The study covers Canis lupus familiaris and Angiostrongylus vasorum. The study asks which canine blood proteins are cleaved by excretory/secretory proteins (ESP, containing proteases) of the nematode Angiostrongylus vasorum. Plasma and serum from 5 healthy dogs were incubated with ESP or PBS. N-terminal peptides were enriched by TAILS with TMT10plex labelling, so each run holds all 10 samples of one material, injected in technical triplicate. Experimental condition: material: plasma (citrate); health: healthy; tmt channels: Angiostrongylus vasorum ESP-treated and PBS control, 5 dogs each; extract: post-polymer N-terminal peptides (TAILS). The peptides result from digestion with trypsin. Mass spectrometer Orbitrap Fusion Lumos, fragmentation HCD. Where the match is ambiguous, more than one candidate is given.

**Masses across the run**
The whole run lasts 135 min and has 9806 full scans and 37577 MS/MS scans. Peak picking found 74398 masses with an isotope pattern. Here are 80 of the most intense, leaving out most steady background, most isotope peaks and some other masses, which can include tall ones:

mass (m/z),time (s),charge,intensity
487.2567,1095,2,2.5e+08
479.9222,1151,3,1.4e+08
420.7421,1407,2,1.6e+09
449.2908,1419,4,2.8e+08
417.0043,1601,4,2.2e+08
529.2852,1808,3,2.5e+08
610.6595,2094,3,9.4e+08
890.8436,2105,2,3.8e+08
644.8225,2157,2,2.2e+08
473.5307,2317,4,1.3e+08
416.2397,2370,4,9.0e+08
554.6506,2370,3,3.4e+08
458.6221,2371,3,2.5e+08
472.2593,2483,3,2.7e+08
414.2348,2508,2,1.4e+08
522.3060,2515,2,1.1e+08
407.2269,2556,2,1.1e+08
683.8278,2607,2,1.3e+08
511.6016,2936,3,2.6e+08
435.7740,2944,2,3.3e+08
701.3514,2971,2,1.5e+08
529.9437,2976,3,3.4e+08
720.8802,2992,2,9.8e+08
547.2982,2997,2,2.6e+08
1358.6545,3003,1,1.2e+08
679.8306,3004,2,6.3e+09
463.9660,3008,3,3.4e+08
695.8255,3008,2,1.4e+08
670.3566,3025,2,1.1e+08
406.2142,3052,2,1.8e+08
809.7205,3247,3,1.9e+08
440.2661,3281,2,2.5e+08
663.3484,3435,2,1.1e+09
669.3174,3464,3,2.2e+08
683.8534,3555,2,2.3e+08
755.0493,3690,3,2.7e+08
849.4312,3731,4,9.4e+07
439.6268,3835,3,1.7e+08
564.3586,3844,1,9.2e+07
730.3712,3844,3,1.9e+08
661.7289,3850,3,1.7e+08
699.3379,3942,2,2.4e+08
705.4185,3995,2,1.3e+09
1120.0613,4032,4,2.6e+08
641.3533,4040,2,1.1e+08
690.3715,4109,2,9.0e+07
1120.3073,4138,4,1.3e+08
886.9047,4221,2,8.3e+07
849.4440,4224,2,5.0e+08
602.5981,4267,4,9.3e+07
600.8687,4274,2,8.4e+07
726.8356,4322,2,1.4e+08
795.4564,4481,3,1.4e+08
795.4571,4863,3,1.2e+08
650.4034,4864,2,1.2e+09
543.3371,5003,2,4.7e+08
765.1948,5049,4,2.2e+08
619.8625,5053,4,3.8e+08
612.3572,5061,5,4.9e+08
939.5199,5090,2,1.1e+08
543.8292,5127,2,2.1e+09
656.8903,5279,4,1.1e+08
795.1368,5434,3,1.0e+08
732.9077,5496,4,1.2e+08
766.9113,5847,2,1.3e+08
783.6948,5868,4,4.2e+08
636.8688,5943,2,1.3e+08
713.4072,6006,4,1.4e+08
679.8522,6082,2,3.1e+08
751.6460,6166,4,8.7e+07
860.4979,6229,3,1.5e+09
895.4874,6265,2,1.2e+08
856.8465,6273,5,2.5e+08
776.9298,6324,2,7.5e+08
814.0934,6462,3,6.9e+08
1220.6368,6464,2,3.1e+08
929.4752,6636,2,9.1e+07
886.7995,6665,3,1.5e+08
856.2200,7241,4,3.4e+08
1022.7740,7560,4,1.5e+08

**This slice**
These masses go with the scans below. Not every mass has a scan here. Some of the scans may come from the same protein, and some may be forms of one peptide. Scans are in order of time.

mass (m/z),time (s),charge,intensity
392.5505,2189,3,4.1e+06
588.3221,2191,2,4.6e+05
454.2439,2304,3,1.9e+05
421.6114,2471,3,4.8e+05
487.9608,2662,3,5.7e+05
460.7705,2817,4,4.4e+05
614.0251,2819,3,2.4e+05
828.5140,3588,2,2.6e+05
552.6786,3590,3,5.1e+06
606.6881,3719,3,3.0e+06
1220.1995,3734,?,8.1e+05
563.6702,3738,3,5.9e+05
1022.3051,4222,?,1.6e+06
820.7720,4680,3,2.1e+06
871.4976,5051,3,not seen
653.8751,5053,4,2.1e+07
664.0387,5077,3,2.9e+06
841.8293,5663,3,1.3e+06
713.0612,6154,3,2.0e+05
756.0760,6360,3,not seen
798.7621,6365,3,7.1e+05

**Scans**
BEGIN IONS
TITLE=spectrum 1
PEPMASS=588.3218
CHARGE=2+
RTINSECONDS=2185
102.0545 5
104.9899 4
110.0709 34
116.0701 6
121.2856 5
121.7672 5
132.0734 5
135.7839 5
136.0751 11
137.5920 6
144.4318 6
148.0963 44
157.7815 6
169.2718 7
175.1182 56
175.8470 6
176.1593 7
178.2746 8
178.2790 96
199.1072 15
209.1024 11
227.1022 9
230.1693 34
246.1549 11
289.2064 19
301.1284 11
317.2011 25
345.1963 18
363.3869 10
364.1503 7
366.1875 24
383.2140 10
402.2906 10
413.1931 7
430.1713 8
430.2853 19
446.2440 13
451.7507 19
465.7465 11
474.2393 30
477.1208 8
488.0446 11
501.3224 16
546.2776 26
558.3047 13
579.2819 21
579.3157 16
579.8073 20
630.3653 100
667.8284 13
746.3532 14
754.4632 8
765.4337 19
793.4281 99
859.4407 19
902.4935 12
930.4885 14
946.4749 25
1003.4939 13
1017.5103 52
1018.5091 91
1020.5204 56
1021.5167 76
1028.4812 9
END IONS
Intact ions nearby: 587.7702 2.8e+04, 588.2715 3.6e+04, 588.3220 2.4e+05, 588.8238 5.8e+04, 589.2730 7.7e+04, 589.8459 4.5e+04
Peptide candidates: {"(+229.16)-SLAEYHAR": "near certain"}
Protein: Apolipoprotein A-I (APOA1, P02648, Canis lupus)
Peak identities:
102.0545	imm(E)
110.0709	imm(H)
136.0751	imm(Y)
175.1182	y1
230.1693	whole tag
246.1549	y2
289.2064	a1
317.2011	b1
364.1503	int. AEY
366.1875	y3-NH3
383.2140	y3
402.2906	a2
430.1713	int. EYH
430.2853	b2
465.7465	b6²⁺
501.3224	b3
546.2776	y4
579.3157	p-H2O²⁺
579.8073	p-NH3²⁺
630.3653	b4
746.3532	y6
765.4337	a5
793.4281	b5
859.4407	y7
902.4935	a6
930.4885	b6

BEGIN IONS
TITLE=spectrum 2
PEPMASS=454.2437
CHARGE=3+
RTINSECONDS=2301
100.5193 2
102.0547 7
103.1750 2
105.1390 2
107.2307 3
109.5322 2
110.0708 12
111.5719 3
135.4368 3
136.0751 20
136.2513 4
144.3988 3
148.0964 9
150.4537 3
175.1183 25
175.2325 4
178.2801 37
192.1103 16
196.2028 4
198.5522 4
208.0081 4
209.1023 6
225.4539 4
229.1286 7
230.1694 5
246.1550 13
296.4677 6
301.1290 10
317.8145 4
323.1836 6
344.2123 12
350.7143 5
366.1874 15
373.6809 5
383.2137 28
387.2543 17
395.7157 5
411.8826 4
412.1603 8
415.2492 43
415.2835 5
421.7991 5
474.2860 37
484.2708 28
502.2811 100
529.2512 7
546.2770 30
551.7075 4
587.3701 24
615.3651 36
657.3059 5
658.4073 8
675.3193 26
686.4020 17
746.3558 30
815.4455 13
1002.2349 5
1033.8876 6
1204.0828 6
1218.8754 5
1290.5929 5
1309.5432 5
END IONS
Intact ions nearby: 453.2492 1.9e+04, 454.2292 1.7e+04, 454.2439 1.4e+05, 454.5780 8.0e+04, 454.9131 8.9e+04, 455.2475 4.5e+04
Relative to scan 1, the neutral mass is about 185.08 Da heavier. The peaks in common include scan 1's y1, y2, y3, y4 and y6. Moved by the same mass: that scan's b1 to 502.2811 (b4 here), b2 to 615.3651 (b5 here), b3 to 686.4020 (b6 here), b4 to 815.4455 (b7 here).
Peptide candidates: {"(+229.16)-GGASLAEYHAR": "near certain"}
Protein: Apolipoprotein A-I (APOA1, P02648, Canis lupus)
Peak identities:
102.0547	imm(E)
110.0708	imm(H)
136.0751	imm(Y)
175.1183	y1
192.1103	y3²⁺
209.1023	int. HA
229.1286	y2-NH3
230.1694	whole tag
246.1550	y2
301.1290	int. YH
344.2123	b2
366.1874	y3-NH3
373.6809	y6²⁺
383.2137	y3
387.2543	a3
415.2492	b3
474.2860	a4
484.2708	b4-H2O
502.2811	b4
529.2512	y4-NH3
546.2770	y4
587.3701	a5
615.3651	b5
657.3059	y5-H2O
658.4073	a6
675.3193	y5
686.4020	b6
746.3558	y6
815.4455	b7

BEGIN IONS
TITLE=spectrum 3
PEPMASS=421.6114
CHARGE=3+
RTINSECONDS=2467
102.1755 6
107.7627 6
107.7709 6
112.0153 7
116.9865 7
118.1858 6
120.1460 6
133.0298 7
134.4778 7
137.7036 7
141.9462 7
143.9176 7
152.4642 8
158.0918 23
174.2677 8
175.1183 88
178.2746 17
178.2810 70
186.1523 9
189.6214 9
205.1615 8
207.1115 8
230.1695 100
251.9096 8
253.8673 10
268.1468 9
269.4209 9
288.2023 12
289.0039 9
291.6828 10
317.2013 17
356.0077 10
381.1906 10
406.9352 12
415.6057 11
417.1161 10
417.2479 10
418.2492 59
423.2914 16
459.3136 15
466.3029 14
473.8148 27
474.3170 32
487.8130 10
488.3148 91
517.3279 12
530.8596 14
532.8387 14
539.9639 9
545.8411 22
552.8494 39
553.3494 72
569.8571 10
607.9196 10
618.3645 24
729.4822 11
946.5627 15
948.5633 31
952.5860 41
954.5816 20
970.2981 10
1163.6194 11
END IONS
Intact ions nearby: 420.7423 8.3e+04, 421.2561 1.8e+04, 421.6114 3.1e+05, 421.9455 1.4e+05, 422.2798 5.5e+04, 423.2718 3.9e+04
Peptide candidates: {"(+229.16)-STVTK(+229.16)LR": "near certain"}
Protein: Apolipoprotein A-I (APOA1, P02648, Canis lupus)
Peak identities:
158.0918	y1-NH3
175.1183	y1
230.1695	whole tag
288.2023	y2
317.2013	b1
415.6057	p-H2O³⁺
418.2492	b2
423.2914	y5²⁺
473.8148	y6²⁺
474.3170	y6²⁺ isotope
488.3148	b5²⁺
618.3645	b4
729.4822	y4-NH3

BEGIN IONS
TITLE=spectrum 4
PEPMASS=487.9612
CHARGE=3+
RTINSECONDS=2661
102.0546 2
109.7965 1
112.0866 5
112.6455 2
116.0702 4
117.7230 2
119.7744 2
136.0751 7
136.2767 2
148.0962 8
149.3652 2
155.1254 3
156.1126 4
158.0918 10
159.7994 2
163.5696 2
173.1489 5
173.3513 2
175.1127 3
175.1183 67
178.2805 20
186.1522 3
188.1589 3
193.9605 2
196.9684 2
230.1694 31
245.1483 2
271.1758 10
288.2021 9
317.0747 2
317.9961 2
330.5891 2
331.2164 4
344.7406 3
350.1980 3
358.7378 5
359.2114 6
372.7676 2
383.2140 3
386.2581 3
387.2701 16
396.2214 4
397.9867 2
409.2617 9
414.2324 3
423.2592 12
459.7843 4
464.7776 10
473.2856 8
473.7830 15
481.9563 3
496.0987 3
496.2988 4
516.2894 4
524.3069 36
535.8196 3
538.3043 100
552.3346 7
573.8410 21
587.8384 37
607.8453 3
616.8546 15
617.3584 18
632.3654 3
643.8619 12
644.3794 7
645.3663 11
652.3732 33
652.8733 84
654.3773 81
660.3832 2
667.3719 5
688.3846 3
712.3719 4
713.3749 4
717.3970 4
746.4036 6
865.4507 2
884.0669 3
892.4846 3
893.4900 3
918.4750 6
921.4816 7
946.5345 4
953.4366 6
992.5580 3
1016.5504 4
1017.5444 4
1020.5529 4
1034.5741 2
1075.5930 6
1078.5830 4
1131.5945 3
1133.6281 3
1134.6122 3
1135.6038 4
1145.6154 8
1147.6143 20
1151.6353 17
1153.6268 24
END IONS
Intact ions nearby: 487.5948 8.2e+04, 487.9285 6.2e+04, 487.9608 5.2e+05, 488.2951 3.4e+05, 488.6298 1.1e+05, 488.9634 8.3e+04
Peptide candidates: {"(+229.16)-EK(+229.16)ETEVLR": "near certain"}
Protein: Apolipoprotein A-I (APOA1, P02648, Canis lupus)
Peak identities:
102.0546	imm(E)
112.0866	imm(R-NH3)
158.0918	y1-NH3
175.1183	y1
230.1694	whole tag
271.1758	y2-NH3
288.2021	y2
331.2164	a1
358.7378	b2²⁺
359.2114	b1
387.2701	y3
423.2592	b3²⁺
464.7776	b4-H2O²⁺
473.7830	b4²⁺
481.9563	p-H2O³⁺
538.3043	b5²⁺
552.3346	y7²⁺
587.8384	b6²⁺
617.3584	y5
644.3794	b7²⁺
717.3970	int. K(+229.16)ETE
746.4036	y6
1075.5930	b5

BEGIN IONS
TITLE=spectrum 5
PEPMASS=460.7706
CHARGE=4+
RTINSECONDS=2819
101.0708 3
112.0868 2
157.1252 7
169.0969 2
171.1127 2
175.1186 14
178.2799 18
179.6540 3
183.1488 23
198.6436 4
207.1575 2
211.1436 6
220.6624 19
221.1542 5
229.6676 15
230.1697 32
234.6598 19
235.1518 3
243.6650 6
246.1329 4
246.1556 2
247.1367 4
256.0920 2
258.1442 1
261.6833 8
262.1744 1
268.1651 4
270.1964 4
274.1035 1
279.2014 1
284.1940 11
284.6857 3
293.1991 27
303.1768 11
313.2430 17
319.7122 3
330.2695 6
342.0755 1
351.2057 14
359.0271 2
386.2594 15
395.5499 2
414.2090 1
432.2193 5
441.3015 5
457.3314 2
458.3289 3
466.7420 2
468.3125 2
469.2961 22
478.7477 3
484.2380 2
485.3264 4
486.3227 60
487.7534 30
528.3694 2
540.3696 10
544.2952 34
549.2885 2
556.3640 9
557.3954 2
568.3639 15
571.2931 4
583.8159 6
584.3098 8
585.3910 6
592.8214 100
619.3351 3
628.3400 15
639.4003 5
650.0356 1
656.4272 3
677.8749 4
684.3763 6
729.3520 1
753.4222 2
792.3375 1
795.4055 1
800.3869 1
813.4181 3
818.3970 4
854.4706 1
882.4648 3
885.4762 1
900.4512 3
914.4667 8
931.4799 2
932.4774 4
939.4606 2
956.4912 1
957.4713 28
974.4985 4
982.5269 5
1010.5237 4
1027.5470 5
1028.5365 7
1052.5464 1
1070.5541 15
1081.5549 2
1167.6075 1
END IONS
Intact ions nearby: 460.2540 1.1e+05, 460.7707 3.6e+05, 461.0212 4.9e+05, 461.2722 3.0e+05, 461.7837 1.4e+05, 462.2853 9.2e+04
Peptide candidates: {"QK(+229.16)VAPLGSELREGAR": "near certain"}
Protein: Apolipoprotein A-I (APOA1, P02648, Canis lupus)
Peak identities:
101.0708	a1
112.0868	imm(R-NH3)
169.0969	int. AP
171.1127	int. VA
175.1186	y1
183.1488	int. PL-CO
211.1436	int. PL
230.1697	whole tag
234.6598	b2-H2O²⁺
235.1518	b2-NH3²⁺
243.6650	b2²⁺
246.1556	y2
256.0920	int. GSE-H2O
258.1442	int. LGS
268.1651	int. VAP
274.1035	int. GSE
284.1940	b3-H2O²⁺
284.6857	b3-NH3²⁺
293.1991	b3²⁺
303.1768	y3
319.7122	b4-H2O²⁺
351.2057	y6²⁺
395.5499	y11³⁺
414.2090	y4-H2O
432.2193	y4
457.3314	int. K(+229.16)V
458.3289	a2
468.3125	b2-H2O
469.2961	b2-NH3
478.7477	y9-H2O²⁺
484.2380	int. PLGSE
486.3227	b2
487.7534	y9²⁺
528.3694	int. K(+229.16)VA
544.2952	y10²⁺
557.3954	a3
568.3639	b3-NH3
571.2931	y5-NH3
583.8159	y11-H2O²⁺
584.3098	y11-NH3²⁺
585.3910	b3
592.8214	y11²⁺
619.3351	y12-H2O²⁺
628.3400	y12²⁺
639.4003	b4-NH3
656.4272	b4
677.8749	y13²⁺
684.3763	y6-NH3
813.4181	y7-NH3
900.4512	y8-NH3
956.4912	y9-H2O
957.4713	y9-NH3
974.4985	y9
1070.5541	y10-NH3
1167.6075	y11-NH3

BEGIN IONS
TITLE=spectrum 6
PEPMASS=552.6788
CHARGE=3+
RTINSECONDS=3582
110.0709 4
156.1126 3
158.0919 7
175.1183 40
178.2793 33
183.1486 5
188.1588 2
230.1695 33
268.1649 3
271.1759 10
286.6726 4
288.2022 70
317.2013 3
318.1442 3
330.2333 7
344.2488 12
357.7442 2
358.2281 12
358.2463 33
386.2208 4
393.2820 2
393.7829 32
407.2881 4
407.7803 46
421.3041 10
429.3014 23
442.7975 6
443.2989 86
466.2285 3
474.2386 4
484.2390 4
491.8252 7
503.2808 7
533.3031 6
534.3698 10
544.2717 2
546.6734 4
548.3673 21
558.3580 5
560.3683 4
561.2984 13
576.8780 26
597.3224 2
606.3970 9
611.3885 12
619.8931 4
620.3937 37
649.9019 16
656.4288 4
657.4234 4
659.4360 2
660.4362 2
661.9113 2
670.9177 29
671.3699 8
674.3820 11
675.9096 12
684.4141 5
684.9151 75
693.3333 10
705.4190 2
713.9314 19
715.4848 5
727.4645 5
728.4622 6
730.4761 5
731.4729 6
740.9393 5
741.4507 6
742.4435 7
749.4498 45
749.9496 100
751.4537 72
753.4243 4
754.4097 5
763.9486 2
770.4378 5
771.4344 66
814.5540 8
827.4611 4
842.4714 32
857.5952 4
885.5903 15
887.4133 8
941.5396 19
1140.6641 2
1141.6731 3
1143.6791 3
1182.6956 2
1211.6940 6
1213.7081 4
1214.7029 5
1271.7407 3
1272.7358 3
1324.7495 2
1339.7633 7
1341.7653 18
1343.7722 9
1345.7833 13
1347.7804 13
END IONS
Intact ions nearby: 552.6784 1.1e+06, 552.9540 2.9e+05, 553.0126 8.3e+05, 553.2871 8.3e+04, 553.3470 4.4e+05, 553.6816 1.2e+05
Peptide candidates: {"(+229.16)-QK(+229.16)VAPLGSELR": "near certain"}
Protein: Apolipoprotein A-I (APOA1, P02648, Canis lupus)
Peak identities:
158.0919	y1-NH3
175.1183	y1
230.1695	whole tag
268.1649	int. VAP
271.1759	y2-NH3
288.2022	y2
330.2333	a1
358.2281	b1
358.2463	b2²⁺
386.2208	y7²⁺
407.7803	b3²⁺
443.2989	b4²⁺
484.2390	int. PLGSE
491.8252	b5²⁺
544.2717	y5-NH3
546.6734	p-H2O³⁺
548.3673	b6²⁺
561.2984	y5
576.8780	b7²⁺
597.3224	int. PLGSEL
611.3885	b8-H2O²⁺
620.3937	b8²⁺
649.9019	y10²⁺
674.3820	y6
675.9096	b9-H2O²⁺
684.9151	b9²⁺
715.4848	b2
741.4507	b10²⁺
753.4243	y7-H2O
754.4097	y7-NH3
771.4344	y7
814.5540	b3
842.4714	y8
857.5952	a4
885.5903	b4
941.5396	y9

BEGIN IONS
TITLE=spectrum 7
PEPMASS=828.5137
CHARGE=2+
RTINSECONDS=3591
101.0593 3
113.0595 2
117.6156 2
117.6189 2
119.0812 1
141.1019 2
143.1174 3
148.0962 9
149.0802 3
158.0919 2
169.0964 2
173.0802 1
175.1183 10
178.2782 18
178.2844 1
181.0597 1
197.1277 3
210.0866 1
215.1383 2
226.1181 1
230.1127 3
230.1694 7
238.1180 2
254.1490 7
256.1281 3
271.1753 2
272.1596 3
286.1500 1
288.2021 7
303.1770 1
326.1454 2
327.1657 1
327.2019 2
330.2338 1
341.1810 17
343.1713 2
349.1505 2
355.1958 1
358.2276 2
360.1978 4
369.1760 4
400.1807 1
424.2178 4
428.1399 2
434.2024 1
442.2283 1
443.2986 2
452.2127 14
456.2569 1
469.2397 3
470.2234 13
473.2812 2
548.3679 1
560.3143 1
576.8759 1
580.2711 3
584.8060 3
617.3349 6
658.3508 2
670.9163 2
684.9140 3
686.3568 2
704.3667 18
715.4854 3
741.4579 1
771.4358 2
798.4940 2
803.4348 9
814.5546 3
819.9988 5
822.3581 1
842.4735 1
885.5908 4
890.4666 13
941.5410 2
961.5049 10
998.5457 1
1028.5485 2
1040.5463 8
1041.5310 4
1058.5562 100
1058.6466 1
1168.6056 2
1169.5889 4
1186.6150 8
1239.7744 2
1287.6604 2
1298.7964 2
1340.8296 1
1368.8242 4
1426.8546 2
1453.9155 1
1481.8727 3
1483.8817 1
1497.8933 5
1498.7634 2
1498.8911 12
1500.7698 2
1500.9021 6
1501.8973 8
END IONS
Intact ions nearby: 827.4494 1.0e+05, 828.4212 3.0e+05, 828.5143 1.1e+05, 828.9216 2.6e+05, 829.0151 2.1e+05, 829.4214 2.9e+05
The same neutral mass as scan 6, at another charge and at about the same time. The peaks in common include that scan's b7²⁺, b9²⁺, b10²⁺, y1, y2, y7, y8 and y9.
Peptide candidates: {"(+229.16)-QK(+229.16)VAPLGSELR": "very likely"}
Protein: Apolipoprotein A-I (APOA1, P02648, Canis lupus)
Peak identities:
158.0919	y1-NH3
175.1183	y1
230.1694	whole tag
271.1753	y2-NH3
288.2021	y2
330.2338	a1
358.2276	b1
548.3679	b6²⁺
576.8759	b7²⁺
684.9140	b9²⁺
715.4854	b2
741.4579	b10²⁺
771.4358	y7
814.5546	b3
819.9988	p-NH3²⁺
842.4735	y8
885.5908	b4
941.5410	y9
1239.7744	b8
1298.7964	y10
1340.8296	a9
1368.8242	b9

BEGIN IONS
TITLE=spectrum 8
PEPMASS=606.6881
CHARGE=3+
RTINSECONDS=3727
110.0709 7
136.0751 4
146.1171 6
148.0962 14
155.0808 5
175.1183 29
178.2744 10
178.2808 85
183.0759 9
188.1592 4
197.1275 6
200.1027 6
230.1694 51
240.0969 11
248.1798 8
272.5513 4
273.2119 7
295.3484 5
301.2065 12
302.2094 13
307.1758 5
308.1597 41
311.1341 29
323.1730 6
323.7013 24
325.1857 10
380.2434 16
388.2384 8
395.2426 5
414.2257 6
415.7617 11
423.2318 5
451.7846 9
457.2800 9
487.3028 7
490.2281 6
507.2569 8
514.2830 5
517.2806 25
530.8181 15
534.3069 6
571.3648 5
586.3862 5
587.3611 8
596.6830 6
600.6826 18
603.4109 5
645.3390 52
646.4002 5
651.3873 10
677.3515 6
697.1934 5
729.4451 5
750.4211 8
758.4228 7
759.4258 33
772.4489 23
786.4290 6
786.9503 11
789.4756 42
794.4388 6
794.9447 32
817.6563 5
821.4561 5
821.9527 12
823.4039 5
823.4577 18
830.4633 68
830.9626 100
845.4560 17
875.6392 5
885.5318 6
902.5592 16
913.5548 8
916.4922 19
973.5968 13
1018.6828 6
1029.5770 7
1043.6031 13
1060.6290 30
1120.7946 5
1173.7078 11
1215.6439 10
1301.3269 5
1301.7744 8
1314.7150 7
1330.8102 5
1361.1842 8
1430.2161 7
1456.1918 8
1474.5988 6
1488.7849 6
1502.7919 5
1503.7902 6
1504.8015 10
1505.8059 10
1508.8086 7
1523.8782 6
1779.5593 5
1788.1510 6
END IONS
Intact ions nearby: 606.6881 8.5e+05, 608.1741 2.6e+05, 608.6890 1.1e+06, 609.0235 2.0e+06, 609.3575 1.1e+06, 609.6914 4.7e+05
Peptide candidates: {"(+229.16)-ASEQLSALGEK(+229.16)AR": "near certain"}
Protein: Apolipoprotein A-I (APOA1, P02648, Canis lupus)
Peak identities:
175.1183	y1
230.1694	whole tag
273.2119	a1
301.2065	b1
302.2094	y3²⁺
388.2384	b2
395.2426	y5²⁺
451.7846	y6²⁺
487.3028	y7²⁺
517.2806	b3
530.8181	y8²⁺
586.3862	y3-NH3
587.3611	y9²⁺
600.6826	p-H2O³⁺
603.4109	y3
645.3390	b4
651.3873	y10²⁺
750.4211	y12-H2O²⁺
758.4228	b5
759.4258	y12²⁺
772.4489	y5-NH3
786.9503	b11²⁺
789.4756	y5
845.4560	b6
885.5318	y6-NH3
902.5592	y6
916.4922	b7
973.5968	y7
1029.5770	b8
1043.6031	y8-NH3
1060.6290	y8
1173.7078	y9
1215.6439	b10
1301.7744	y10

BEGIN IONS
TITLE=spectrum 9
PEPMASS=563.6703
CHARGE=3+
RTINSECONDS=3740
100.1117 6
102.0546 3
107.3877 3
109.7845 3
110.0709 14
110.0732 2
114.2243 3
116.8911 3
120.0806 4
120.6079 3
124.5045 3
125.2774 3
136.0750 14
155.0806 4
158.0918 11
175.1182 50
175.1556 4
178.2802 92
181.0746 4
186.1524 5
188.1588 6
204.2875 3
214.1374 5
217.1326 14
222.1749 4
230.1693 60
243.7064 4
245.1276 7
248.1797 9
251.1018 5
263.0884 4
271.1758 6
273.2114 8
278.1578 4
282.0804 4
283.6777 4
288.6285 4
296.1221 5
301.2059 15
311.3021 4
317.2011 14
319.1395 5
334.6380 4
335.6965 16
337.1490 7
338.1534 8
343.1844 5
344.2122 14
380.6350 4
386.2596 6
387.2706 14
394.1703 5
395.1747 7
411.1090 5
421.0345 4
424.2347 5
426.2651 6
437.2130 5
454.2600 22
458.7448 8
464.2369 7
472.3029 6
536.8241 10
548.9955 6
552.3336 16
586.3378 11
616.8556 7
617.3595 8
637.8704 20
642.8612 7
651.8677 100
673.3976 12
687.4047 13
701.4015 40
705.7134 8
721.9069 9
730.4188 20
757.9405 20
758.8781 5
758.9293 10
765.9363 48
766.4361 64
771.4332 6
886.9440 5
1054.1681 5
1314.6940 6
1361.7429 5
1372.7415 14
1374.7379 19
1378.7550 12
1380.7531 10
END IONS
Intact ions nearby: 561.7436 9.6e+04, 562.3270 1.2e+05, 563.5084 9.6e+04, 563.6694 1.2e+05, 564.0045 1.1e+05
Against scan 4, this peptide measures about 227.13 Da heavier. Shared peaks include that scan's y1, y3, y5 and y7²⁺. Shifted by that mass, divided by the ion's charge: scan 4's b1 to 586.3378 (b3 here), b2²⁺ to 472.3029 (b4²⁺ here), b3²⁺ to 536.8241 (b5²⁺ here), b5²⁺ to 651.8677 (b7²⁺ here), b6²⁺ to 701.4015 (b8²⁺ here).
Peptide candidates: {"(+229.16)-NLEK(+229.16)ETEVLR": "near certain"}
Protein: Apolipoprotein A-I (APOA1, P02648, Canis lupus)
Peak identities:
102.0546	imm(E)
158.0918	y1-NH3
175.1182	y1
230.1693	whole tag
271.1758	y2-NH3
344.2122	b1
387.2706	y3
472.3029	b4²⁺
536.8241	b5²⁺
552.3336	y7²⁺
586.3378	b3
616.8556	y8²⁺
617.3595	y5
642.8612	b7-H2O²⁺
651.8677	b7²⁺
673.3976	y9²⁺
701.4015	b8²⁺
757.9405	b9²⁺

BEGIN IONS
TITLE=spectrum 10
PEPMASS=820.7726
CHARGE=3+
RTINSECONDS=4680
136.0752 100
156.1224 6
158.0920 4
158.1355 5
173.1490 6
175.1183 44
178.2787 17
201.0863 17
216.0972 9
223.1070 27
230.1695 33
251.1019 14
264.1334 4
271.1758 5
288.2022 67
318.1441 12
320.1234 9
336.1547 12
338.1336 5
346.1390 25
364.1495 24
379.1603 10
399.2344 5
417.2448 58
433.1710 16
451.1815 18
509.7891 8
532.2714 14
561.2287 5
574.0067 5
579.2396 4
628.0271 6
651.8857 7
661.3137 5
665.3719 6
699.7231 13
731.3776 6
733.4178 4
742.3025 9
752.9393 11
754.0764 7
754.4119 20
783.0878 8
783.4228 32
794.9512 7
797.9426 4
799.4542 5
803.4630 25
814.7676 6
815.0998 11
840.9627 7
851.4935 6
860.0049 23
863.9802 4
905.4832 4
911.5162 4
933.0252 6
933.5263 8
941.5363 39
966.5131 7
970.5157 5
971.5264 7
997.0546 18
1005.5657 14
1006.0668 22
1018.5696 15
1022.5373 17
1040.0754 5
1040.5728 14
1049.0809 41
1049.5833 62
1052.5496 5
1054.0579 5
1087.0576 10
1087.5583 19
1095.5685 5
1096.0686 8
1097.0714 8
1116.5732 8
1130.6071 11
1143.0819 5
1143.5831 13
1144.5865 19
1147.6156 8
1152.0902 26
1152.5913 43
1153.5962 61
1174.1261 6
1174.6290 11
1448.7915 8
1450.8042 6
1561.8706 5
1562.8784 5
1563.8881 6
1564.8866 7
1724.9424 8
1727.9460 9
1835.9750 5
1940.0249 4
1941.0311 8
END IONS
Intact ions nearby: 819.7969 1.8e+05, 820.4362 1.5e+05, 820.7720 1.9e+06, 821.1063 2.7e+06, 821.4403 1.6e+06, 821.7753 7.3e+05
Peptide candidates: {"(+42.01)-ASYSQYLTK(+229.16)EK(+229.16)EDELR": "near certain"}
Protein: Fructose-bisphosphate aldolase (A0A0K0DGX0, Angiostrongylus cantonensis)
Peak identities:
136.0752	imm(Y)
158.0920	y1-NH3
175.1183	y1
201.0863	b2
216.0972	int. SQ
223.1070	int. SY-CO
230.1695	whole tag
251.1019	int. SY
271.1758	y2-NH3
288.2022	y2
320.1234	int. SYS-H2O
336.1547	a3
338.1336	int. SYS
346.1390	b3-H2O
364.1495	b3
379.1603	int. YSQ
399.2344	y3-H2O
417.2448	y3
433.1710	b4-H2O
451.1815	b4
509.7891	y6²⁺
532.2714	y4
561.2287	b5-H2O
579.2396	b5
661.3137	y5
699.7231	y13³⁺
731.3776	int. EK(+229.16)ED
742.3025	b6
752.9393	y8²⁺
754.0764	y14³⁺
754.4119	y14³⁺ isotope
783.0878	y15³⁺
794.9512	y9-NH3²⁺
803.4630	y9²⁺
814.7676	p-H2O³⁺
815.0998	p-NH3³⁺
851.4935	y10-NH3²⁺
860.0049	y10²⁺
933.0252	y11-NH3²⁺
933.5263	y11-NH3²⁺ isotope
941.5363	y11²⁺
997.0546	y12-NH3²⁺
1005.5657	y12²⁺
1006.0668	y12²⁺ isotope
1018.5696	y6
1022.5373	b13²⁺
1040.0754	y13-H2O²⁺
1040.5728	y13-NH3²⁺
1049.0809	y13²⁺
1049.5833	y13²⁺ isotope
1087.0576	b14²⁺
1087.5583	b14²⁺ isotope
1130.6071	y14²⁺
1147.6156	y7
1174.1261	y15²⁺
1174.6290	y15²⁺ isotope

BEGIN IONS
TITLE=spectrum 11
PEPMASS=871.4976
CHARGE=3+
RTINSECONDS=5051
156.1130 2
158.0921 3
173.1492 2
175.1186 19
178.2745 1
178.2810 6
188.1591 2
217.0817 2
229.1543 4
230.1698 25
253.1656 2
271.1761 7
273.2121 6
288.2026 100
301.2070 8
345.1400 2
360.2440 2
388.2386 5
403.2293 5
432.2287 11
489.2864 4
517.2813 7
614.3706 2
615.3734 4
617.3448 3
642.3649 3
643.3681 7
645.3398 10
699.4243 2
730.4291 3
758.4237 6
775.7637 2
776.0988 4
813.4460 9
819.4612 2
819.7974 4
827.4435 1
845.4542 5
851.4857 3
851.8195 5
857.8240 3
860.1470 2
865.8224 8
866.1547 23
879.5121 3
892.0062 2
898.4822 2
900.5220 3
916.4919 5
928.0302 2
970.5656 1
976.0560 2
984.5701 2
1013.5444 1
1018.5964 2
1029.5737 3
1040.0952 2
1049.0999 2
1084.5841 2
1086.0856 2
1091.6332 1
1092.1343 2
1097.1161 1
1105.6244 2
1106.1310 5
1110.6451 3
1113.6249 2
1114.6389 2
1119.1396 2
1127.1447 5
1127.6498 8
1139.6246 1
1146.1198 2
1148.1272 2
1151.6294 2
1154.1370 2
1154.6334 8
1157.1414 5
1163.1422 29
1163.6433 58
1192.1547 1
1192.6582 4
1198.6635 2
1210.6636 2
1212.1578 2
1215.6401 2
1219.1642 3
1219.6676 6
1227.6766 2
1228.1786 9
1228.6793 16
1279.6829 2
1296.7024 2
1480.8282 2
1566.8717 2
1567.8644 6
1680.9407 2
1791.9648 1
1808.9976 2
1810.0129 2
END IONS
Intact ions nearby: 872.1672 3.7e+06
Compared with scan 8, the neutral mass is about 794.43 Da heavier. Shared peaks include scan 8's b3, b4, b5, b6, b7, b8, b10 and y1. Shifted by that mass, divided by the ion's charge: scan 8's y3²⁺ to 699.4243 (y10²⁺ here), y8²⁺ to 928.0302 (y15²⁺ here).
Peptide candidates: {"(+229.16)-ASEQLSALGEK(+229.16)ARPALEDLR": "near certain"}
Protein: Apolipoprotein A-I (APOA1, P02648, Canis lupus)
Peak identities:
158.0921	y1-NH3
175.1186	y1
217.0817	int. SE
230.1698	whole tag
271.1761	y2-NH3
273.2121	a1
288.2026	y2
301.2070	b1
345.1400	int. SEQ
360.2440	a2
388.2386	b2
403.2293	y3
489.2864	a3
517.2813	b3
617.3448	a4
645.3398	b4
699.4243	y10²⁺
730.4291	a5
758.4237	b5
813.4460	y7
827.4435	b6-H2O
845.4542	b6
865.8224	p-NH3³⁺
866.1547	p-NH3³⁺ isotope
892.0062	b13-NH3²⁺
898.4822	b7-H2O
900.5220	b13²⁺
916.4919	b7
928.0302	y15²⁺
976.0560	b15-NH3²⁺
984.5701	b15²⁺
1029.5737	b8
1040.0952	y17-NH3²⁺
1097.1161	b17-NH3²⁺
1105.6244	b17²⁺
1106.1310	b17²⁺ isotope
1148.1272	y19-NH3²⁺
1154.1370	b18-H2O²⁺
1154.6334	b18-NH3²⁺
1163.1422	b18²⁺
1163.6433	b18²⁺ isotope
1215.6401	b10
1566.8717	y12-NH3

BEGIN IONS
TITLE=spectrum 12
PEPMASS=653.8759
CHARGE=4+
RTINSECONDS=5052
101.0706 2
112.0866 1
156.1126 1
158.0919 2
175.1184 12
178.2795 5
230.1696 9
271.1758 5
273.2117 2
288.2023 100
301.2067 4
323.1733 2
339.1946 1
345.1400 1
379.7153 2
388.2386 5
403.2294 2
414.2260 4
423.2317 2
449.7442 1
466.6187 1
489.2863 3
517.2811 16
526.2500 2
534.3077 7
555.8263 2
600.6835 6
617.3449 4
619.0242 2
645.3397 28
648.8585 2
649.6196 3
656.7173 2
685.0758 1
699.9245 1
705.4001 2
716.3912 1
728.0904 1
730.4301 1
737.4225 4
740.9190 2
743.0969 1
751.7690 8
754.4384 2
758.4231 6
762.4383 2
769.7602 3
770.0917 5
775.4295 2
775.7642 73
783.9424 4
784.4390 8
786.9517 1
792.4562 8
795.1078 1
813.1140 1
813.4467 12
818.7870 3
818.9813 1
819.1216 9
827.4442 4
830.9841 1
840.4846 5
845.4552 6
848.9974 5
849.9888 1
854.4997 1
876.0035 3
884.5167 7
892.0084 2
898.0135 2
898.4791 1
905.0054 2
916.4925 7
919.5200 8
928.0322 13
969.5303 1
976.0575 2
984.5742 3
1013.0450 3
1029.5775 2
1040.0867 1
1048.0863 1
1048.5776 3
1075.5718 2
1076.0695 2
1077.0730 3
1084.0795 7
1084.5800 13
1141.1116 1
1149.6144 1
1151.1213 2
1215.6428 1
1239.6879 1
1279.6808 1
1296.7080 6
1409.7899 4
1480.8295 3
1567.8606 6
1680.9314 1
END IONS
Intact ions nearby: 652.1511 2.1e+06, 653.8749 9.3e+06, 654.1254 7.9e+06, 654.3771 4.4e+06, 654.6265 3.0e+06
Same neutral mass as scan 11, at another charge and at about the same time. The peaks in common include scan 11's b8, b10, b15²⁺, y1, y2, y3, y7 and y15²⁺.
Peptide candidates: {"(+229.16)-ASEQLSALGEK(+229.16)ARPALEDLR": "near certain"}
Protein: Apolipoprotein A-I (APOA1, P02648, Canis lupus)
Peak identities:
101.0706	imm(Q)
112.0866	imm(R-NH3)
158.0919	y1-NH3
175.1184	y1
230.1696	whole tag
271.1758	y2-NH3
273.2117	a1
288.2023	y2
301.2067	b1
345.1400	int. SEQ
388.2386	b2
403.2294	y3
466.6187	y10³⁺
489.2863	a3
517.2811	b3
526.2500	int. PALED
600.6835	b13³⁺
617.3449	a4
619.0242	y15³⁺
645.3397	b4
649.6196	p-NH3⁴⁺
656.7173	b15³⁺
716.3912	y6
730.4301	a5
737.4225	b17³⁺
758.4231	b5
775.7642	b18³⁺
783.9424	y12-NH3²⁺
784.4390	y12-NH3²⁺ isotope
786.9517	b11²⁺
792.4562	y12²⁺
813.4467	y7
827.4442	b6-H2O
840.4846	y13-NH3²⁺
845.4552	b6
848.9974	y13²⁺
876.0035	y14-NH3²⁺
884.5167	y14²⁺
892.0084	b13-NH3²⁺
898.4791	b7-H2O
916.4925	b7
919.5200	y15-NH3²⁺
928.0322	y15²⁺
976.0575	b15-NH3²⁺
984.5742	b15²⁺
1029.5775	b8
1040.0867	y17-NH3²⁺
1215.6428	b10

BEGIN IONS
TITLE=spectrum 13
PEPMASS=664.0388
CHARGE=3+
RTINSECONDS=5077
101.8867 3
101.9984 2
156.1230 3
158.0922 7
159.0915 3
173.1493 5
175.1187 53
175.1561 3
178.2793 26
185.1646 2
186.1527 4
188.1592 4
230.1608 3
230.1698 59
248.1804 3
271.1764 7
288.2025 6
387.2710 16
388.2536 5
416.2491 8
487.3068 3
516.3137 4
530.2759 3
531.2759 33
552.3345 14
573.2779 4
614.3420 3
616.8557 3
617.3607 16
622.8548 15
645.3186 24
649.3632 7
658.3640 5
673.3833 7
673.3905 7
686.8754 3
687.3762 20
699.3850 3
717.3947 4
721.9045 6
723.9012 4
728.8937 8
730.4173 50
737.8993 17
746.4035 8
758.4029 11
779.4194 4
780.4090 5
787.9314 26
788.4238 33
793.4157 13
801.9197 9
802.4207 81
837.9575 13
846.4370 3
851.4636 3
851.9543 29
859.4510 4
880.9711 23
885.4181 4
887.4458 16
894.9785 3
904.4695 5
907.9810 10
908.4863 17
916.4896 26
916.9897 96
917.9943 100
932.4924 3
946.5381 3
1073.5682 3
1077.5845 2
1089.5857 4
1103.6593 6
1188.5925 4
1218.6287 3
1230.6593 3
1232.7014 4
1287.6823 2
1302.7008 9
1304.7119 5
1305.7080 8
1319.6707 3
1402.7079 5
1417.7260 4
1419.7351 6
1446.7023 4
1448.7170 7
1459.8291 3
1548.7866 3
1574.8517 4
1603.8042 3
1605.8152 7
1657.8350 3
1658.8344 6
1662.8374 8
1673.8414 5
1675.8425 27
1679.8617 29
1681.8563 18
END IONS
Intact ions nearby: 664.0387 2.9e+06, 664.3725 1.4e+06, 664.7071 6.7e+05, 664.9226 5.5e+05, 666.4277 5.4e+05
Compared with scan 9, this peptide measures about 301.11 Da heavier. Shared peaks include that scan's y1, y3, y5, y7²⁺, y8²⁺ and y9²⁺. Moved by the same mass, divided by the ion's charge: scan 9's b1 to 645.3186 (b3 here), b3 to 887.4458 (b5 here), b4²⁺ to 622.8548 (b6²⁺ here), b5²⁺ to 687.3762 (b7²⁺ here), b7²⁺ to 802.4207 (b9²⁺ here).
Peptide candidates: {"(+229.16)-WDNLEK(+229.16)ETEVLR": "near certain"}
Protein: Apolipoprotein A-I (APOA1, P02648, Canis lupus)
Peak identities:
158.0922	y1-NH3
159.0915	imm(W)
175.1187	y1
230.1698	whole tag
271.1764	y2-NH3
288.2025	y2
387.2710	y3
388.2536	a1
416.2491	b1
487.3068	int. EK(+229.16)
516.3137	y4
531.2759	b2
552.3345	y7²⁺
614.3420	b6-NH3²⁺
616.8557	y8²⁺
617.3607	y5
622.8548	b6²⁺
645.3186	b3
658.3640	p-NH3³⁺
673.3905	y9²⁺
687.3762	b7²⁺
717.3947	int. EK(+229.16)ET
721.9045	y10-NH3²⁺
728.8937	b8-H2O²⁺
730.4173	y10²⁺
737.8993	b8²⁺
746.4035	y6
758.4029	b4
779.4194	y11-NH3²⁺
787.9314	y11²⁺
793.4157	b9-H2O²⁺
802.4207	b9²⁺
851.9543	b10²⁺
859.4510	a5
887.4458	b5
1103.6593	y7
1232.7014	y8
1459.8291	y10
1574.8517	y11

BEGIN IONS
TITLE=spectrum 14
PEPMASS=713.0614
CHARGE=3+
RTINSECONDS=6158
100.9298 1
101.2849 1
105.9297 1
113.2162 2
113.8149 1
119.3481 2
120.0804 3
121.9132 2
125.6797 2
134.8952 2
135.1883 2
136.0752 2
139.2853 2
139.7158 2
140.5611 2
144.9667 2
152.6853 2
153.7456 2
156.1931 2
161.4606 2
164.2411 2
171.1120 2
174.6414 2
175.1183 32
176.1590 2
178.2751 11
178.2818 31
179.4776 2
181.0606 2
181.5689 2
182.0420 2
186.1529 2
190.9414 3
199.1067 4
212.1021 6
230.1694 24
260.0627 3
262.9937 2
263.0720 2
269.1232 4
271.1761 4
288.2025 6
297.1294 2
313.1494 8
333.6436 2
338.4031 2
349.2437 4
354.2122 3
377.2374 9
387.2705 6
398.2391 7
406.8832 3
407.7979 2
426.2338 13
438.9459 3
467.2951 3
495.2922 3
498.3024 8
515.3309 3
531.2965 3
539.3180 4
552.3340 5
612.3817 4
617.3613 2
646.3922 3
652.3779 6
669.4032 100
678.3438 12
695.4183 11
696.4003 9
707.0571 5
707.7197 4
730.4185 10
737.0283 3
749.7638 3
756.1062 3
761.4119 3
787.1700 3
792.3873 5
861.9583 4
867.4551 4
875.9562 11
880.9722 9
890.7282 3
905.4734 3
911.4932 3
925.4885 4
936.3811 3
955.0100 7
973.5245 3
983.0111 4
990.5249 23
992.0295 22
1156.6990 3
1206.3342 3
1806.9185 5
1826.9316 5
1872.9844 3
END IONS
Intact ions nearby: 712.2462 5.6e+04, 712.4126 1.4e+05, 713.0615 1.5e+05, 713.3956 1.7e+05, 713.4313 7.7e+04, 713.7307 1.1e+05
Compared with scan 13, this peptide measures about 147.07 Da heavier. The peaks in common include scan 13's y1, y2, y3, y5, y7²⁺ and y10²⁺. Shifted by that mass, divided by the ion's charge: that scan's b2 to 678.3438 (b3 here), b3 to 792.3873 (b4 here), b4 to 905.4734 (b5 here), b9²⁺ to 875.9562 (b10²⁺ here), b10²⁺ to 925.4885 (b11²⁺ here).
Peptide candidates: {"(+229.16)-FWDNLEK(+229.16)ETEVLR": "near certain"}
Protein: Apolipoprotein A-I (APOA1, P02648, Canis lupus)
Peak identities:
120.0804	imm(F)
175.1183	y1
230.1694	whole tag
271.1761	y2-NH3
288.2025	y2
349.2437	a1
377.2374	b1
387.2705	y3
498.3024	y4-H2O
552.3340	y7²⁺
617.3613	y5
678.3438	b3
707.0571	p-H2O³⁺
730.4185	y10²⁺
792.3873	b4
875.9562	b10²⁺
880.9722	y12²⁺
905.4734	b5
925.4885	b11²⁺
973.5245	b12-NH3²⁺

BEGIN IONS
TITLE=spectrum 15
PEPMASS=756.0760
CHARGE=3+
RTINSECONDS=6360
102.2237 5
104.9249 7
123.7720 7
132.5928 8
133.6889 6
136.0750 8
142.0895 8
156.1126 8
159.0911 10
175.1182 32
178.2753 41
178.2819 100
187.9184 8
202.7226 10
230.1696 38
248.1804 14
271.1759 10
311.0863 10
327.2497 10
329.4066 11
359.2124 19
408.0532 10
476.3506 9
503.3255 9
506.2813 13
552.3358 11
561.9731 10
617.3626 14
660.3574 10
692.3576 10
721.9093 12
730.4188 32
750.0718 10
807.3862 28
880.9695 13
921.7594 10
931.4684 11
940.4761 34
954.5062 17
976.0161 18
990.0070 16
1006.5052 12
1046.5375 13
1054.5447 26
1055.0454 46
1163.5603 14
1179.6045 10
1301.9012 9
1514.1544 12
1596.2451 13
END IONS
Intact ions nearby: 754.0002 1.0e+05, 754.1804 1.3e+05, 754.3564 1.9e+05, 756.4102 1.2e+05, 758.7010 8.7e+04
Against scan 14, the neutral mass is about 129.04 Da heavier. The peaks in common include that scan's y1, y5, y7²⁺, y10²⁺ and y12²⁺. Moved by the same mass, divided by the ion's charge: scan 14's b1 to 506.2813 (b2 here), b3 to 807.3862 (b4 here), b10²⁺ to 940.4761 (b11²⁺ here), b11²⁺ to 990.0070 (b12²⁺ here).
Peptide candidates: {"(+229.16)-EFWDNLEK(+229.16)ETEVLR": "near certain"}
Protein: Apolipoprotein A-I (APOA1, P02648, Canis lupus)
Peak identities:
159.0911	imm(W)
175.1182	y1
230.1696	whole tag
271.1759	y2-NH3
359.2124	b1
506.2813	b2
552.3358	y7²⁺
617.3626	y5
692.3576	b3
721.9093	y10-NH3²⁺
730.4188	y10²⁺
750.0718	p-H2O³⁺
807.3862	b4
880.9695	y12²⁺
931.4684	b11-H2O²⁺
940.4761	b11²⁺
954.5062	y13²⁺
990.0070	b12²⁺
1046.5375	b13²⁺
1163.5603	b7

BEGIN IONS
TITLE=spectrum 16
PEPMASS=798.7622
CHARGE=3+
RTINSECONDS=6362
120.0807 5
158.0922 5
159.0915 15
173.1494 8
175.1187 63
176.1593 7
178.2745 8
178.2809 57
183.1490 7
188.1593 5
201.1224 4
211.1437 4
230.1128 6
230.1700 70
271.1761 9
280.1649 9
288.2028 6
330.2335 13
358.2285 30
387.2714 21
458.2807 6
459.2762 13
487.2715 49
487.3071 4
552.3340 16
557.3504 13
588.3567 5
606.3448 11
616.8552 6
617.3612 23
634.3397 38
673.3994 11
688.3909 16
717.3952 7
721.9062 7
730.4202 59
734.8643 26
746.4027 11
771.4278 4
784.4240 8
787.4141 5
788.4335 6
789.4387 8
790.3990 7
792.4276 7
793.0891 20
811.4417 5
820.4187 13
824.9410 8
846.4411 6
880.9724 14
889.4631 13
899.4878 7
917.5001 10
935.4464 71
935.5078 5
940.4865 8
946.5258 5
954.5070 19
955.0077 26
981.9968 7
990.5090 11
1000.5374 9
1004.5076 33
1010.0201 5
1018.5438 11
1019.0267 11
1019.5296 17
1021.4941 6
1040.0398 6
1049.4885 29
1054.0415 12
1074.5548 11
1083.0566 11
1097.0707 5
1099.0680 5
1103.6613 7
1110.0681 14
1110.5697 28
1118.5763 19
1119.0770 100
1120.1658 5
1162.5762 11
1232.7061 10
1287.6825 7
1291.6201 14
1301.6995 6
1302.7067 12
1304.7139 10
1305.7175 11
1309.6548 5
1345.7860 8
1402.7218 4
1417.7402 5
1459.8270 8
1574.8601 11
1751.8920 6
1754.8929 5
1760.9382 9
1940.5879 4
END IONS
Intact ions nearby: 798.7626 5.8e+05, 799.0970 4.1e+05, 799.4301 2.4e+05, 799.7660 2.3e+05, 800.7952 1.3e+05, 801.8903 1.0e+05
Against scan 15, this peptide measures about 128.06 Da heavier. Shared peaks include that scan's y1, y5, y7²⁺, y10²⁺, y12²⁺ and y13²⁺. Moved by the same mass: scan 15's b1 to 487.2715 (b2 here), b2 to 634.3397 (b3 here), b3 to 820.4187 (b4 here), b4 to 935.4464 (b5 here), b7 to 1291.6201 (b8 here).
Peptide candidates: {"(+229.16)-QEFWDNLEK(+229.16)ETEVLR": "near certain"}
Protein: Apolipoprotein A-I (APOA1, P02648, Canis lupus)
Peak identities:
120.0807	imm(F)
158.0922	y1-NH3
159.0915	imm(W)
175.1187	y1
230.1700	whole tag
271.1761	y2-NH3
288.2028	y2
330.2335	a1
358.2285	b1
387.2714	y3
459.2762	a2
487.2715	b2
487.3071	int. EK(+229.16)
552.3340	y7²⁺
588.3567	int. K(+229.16)ET
606.3448	a3
616.8552	y8²⁺
617.3612	y5
634.3397	b3
673.3994	y9²⁺
717.3952	int. EK(+229.16)ET
721.9062	y10-NH3²⁺
730.4202	y10²⁺
746.4027	y6
792.4276	a4
793.0891	p-NH3³⁺
820.4187	b4
824.9410	b9²⁺
880.9724	y12²⁺
889.4631	b10²⁺
935.4464	b5
954.5070	y13²⁺
955.0077	y13²⁺ isotope
1004.5076	b12²⁺
1010.0201	y14-H2O²⁺
1019.0267	y14²⁺
1019.5296	y14²⁺ isotope
1021.4941	a6
1049.4885	b6
1054.0415	b13²⁺
1103.6613	y7
1162.5762	b7
1232.7061	y8
1291.6201	b8
1345.7860	y9
1459.8270	y10
1574.8601	y11
1760.9382	y12

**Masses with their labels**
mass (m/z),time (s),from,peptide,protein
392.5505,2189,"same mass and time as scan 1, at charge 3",(+229.16)-SLAEYHAR,APOA1
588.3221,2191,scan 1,(+229.16)-SLAEYHAR,APOA1
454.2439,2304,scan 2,(+229.16)-GGASLAEYHAR,APOA1
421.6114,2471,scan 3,(+229.16)-STVTK(+229.16)LR,APOA1
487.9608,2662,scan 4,(+229.16)-EK(+229.16)ETEVLR,APOA1
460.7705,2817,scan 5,QK(+229.16)VAPLGSELREGAR,APOA1
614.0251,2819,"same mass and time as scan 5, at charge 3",QK(+229.16)VAPLGSELREGAR,APOA1
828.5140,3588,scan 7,(+229.16)-QK(+229.16)VAPLGSELR,APOA1
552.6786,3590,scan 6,(+229.16)-QK(+229.16)VAPLGSELR,APOA1
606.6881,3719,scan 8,(+229.16)-ASEQLSALGEK(+229.16)AR,APOA1
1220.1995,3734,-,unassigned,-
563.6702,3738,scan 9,(+229.16)-NLEK(+229.16)ETEVLR,APOA1
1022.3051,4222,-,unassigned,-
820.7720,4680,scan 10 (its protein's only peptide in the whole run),(+42.01)-ASYSQYLTK(+229.16)EK(+229.16)EDELR,Fructose-bisphosphate aldolase (A0A0K0DGX0) (rests on one peptide)
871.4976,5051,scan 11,(+229.16)-ASEQLSALGEK(+229.16)ARPALEDLR,APOA1
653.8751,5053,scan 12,(+229.16)-ASEQLSALGEK(+229.16)ARPALEDLR,APOA1
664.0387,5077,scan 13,(+229.16)-WDNLEK(+229.16)ETEVLR,APOA1
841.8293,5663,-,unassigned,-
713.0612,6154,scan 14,(+229.16)-FWDNLEK(+229.16)ETEVLR,APOA1
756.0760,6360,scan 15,(+229.16)-EFWDNLEK(+229.16)ETEVLR,APOA1
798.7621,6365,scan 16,(+229.16)-QEFWDNLEK(+229.16)ETEVLR,APOA1

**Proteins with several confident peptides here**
- Scans 1, 2, 3, 4, 5, 6, 7, 8, 9, 11, 12, 13, 14, 15 and 16: 13 peptides of Apolipoprotein A-I (APOA1, P02648, Canis lupus). These scans cover residues 78-84, 92-106, 140-154 and 208-238 of its 266 residues.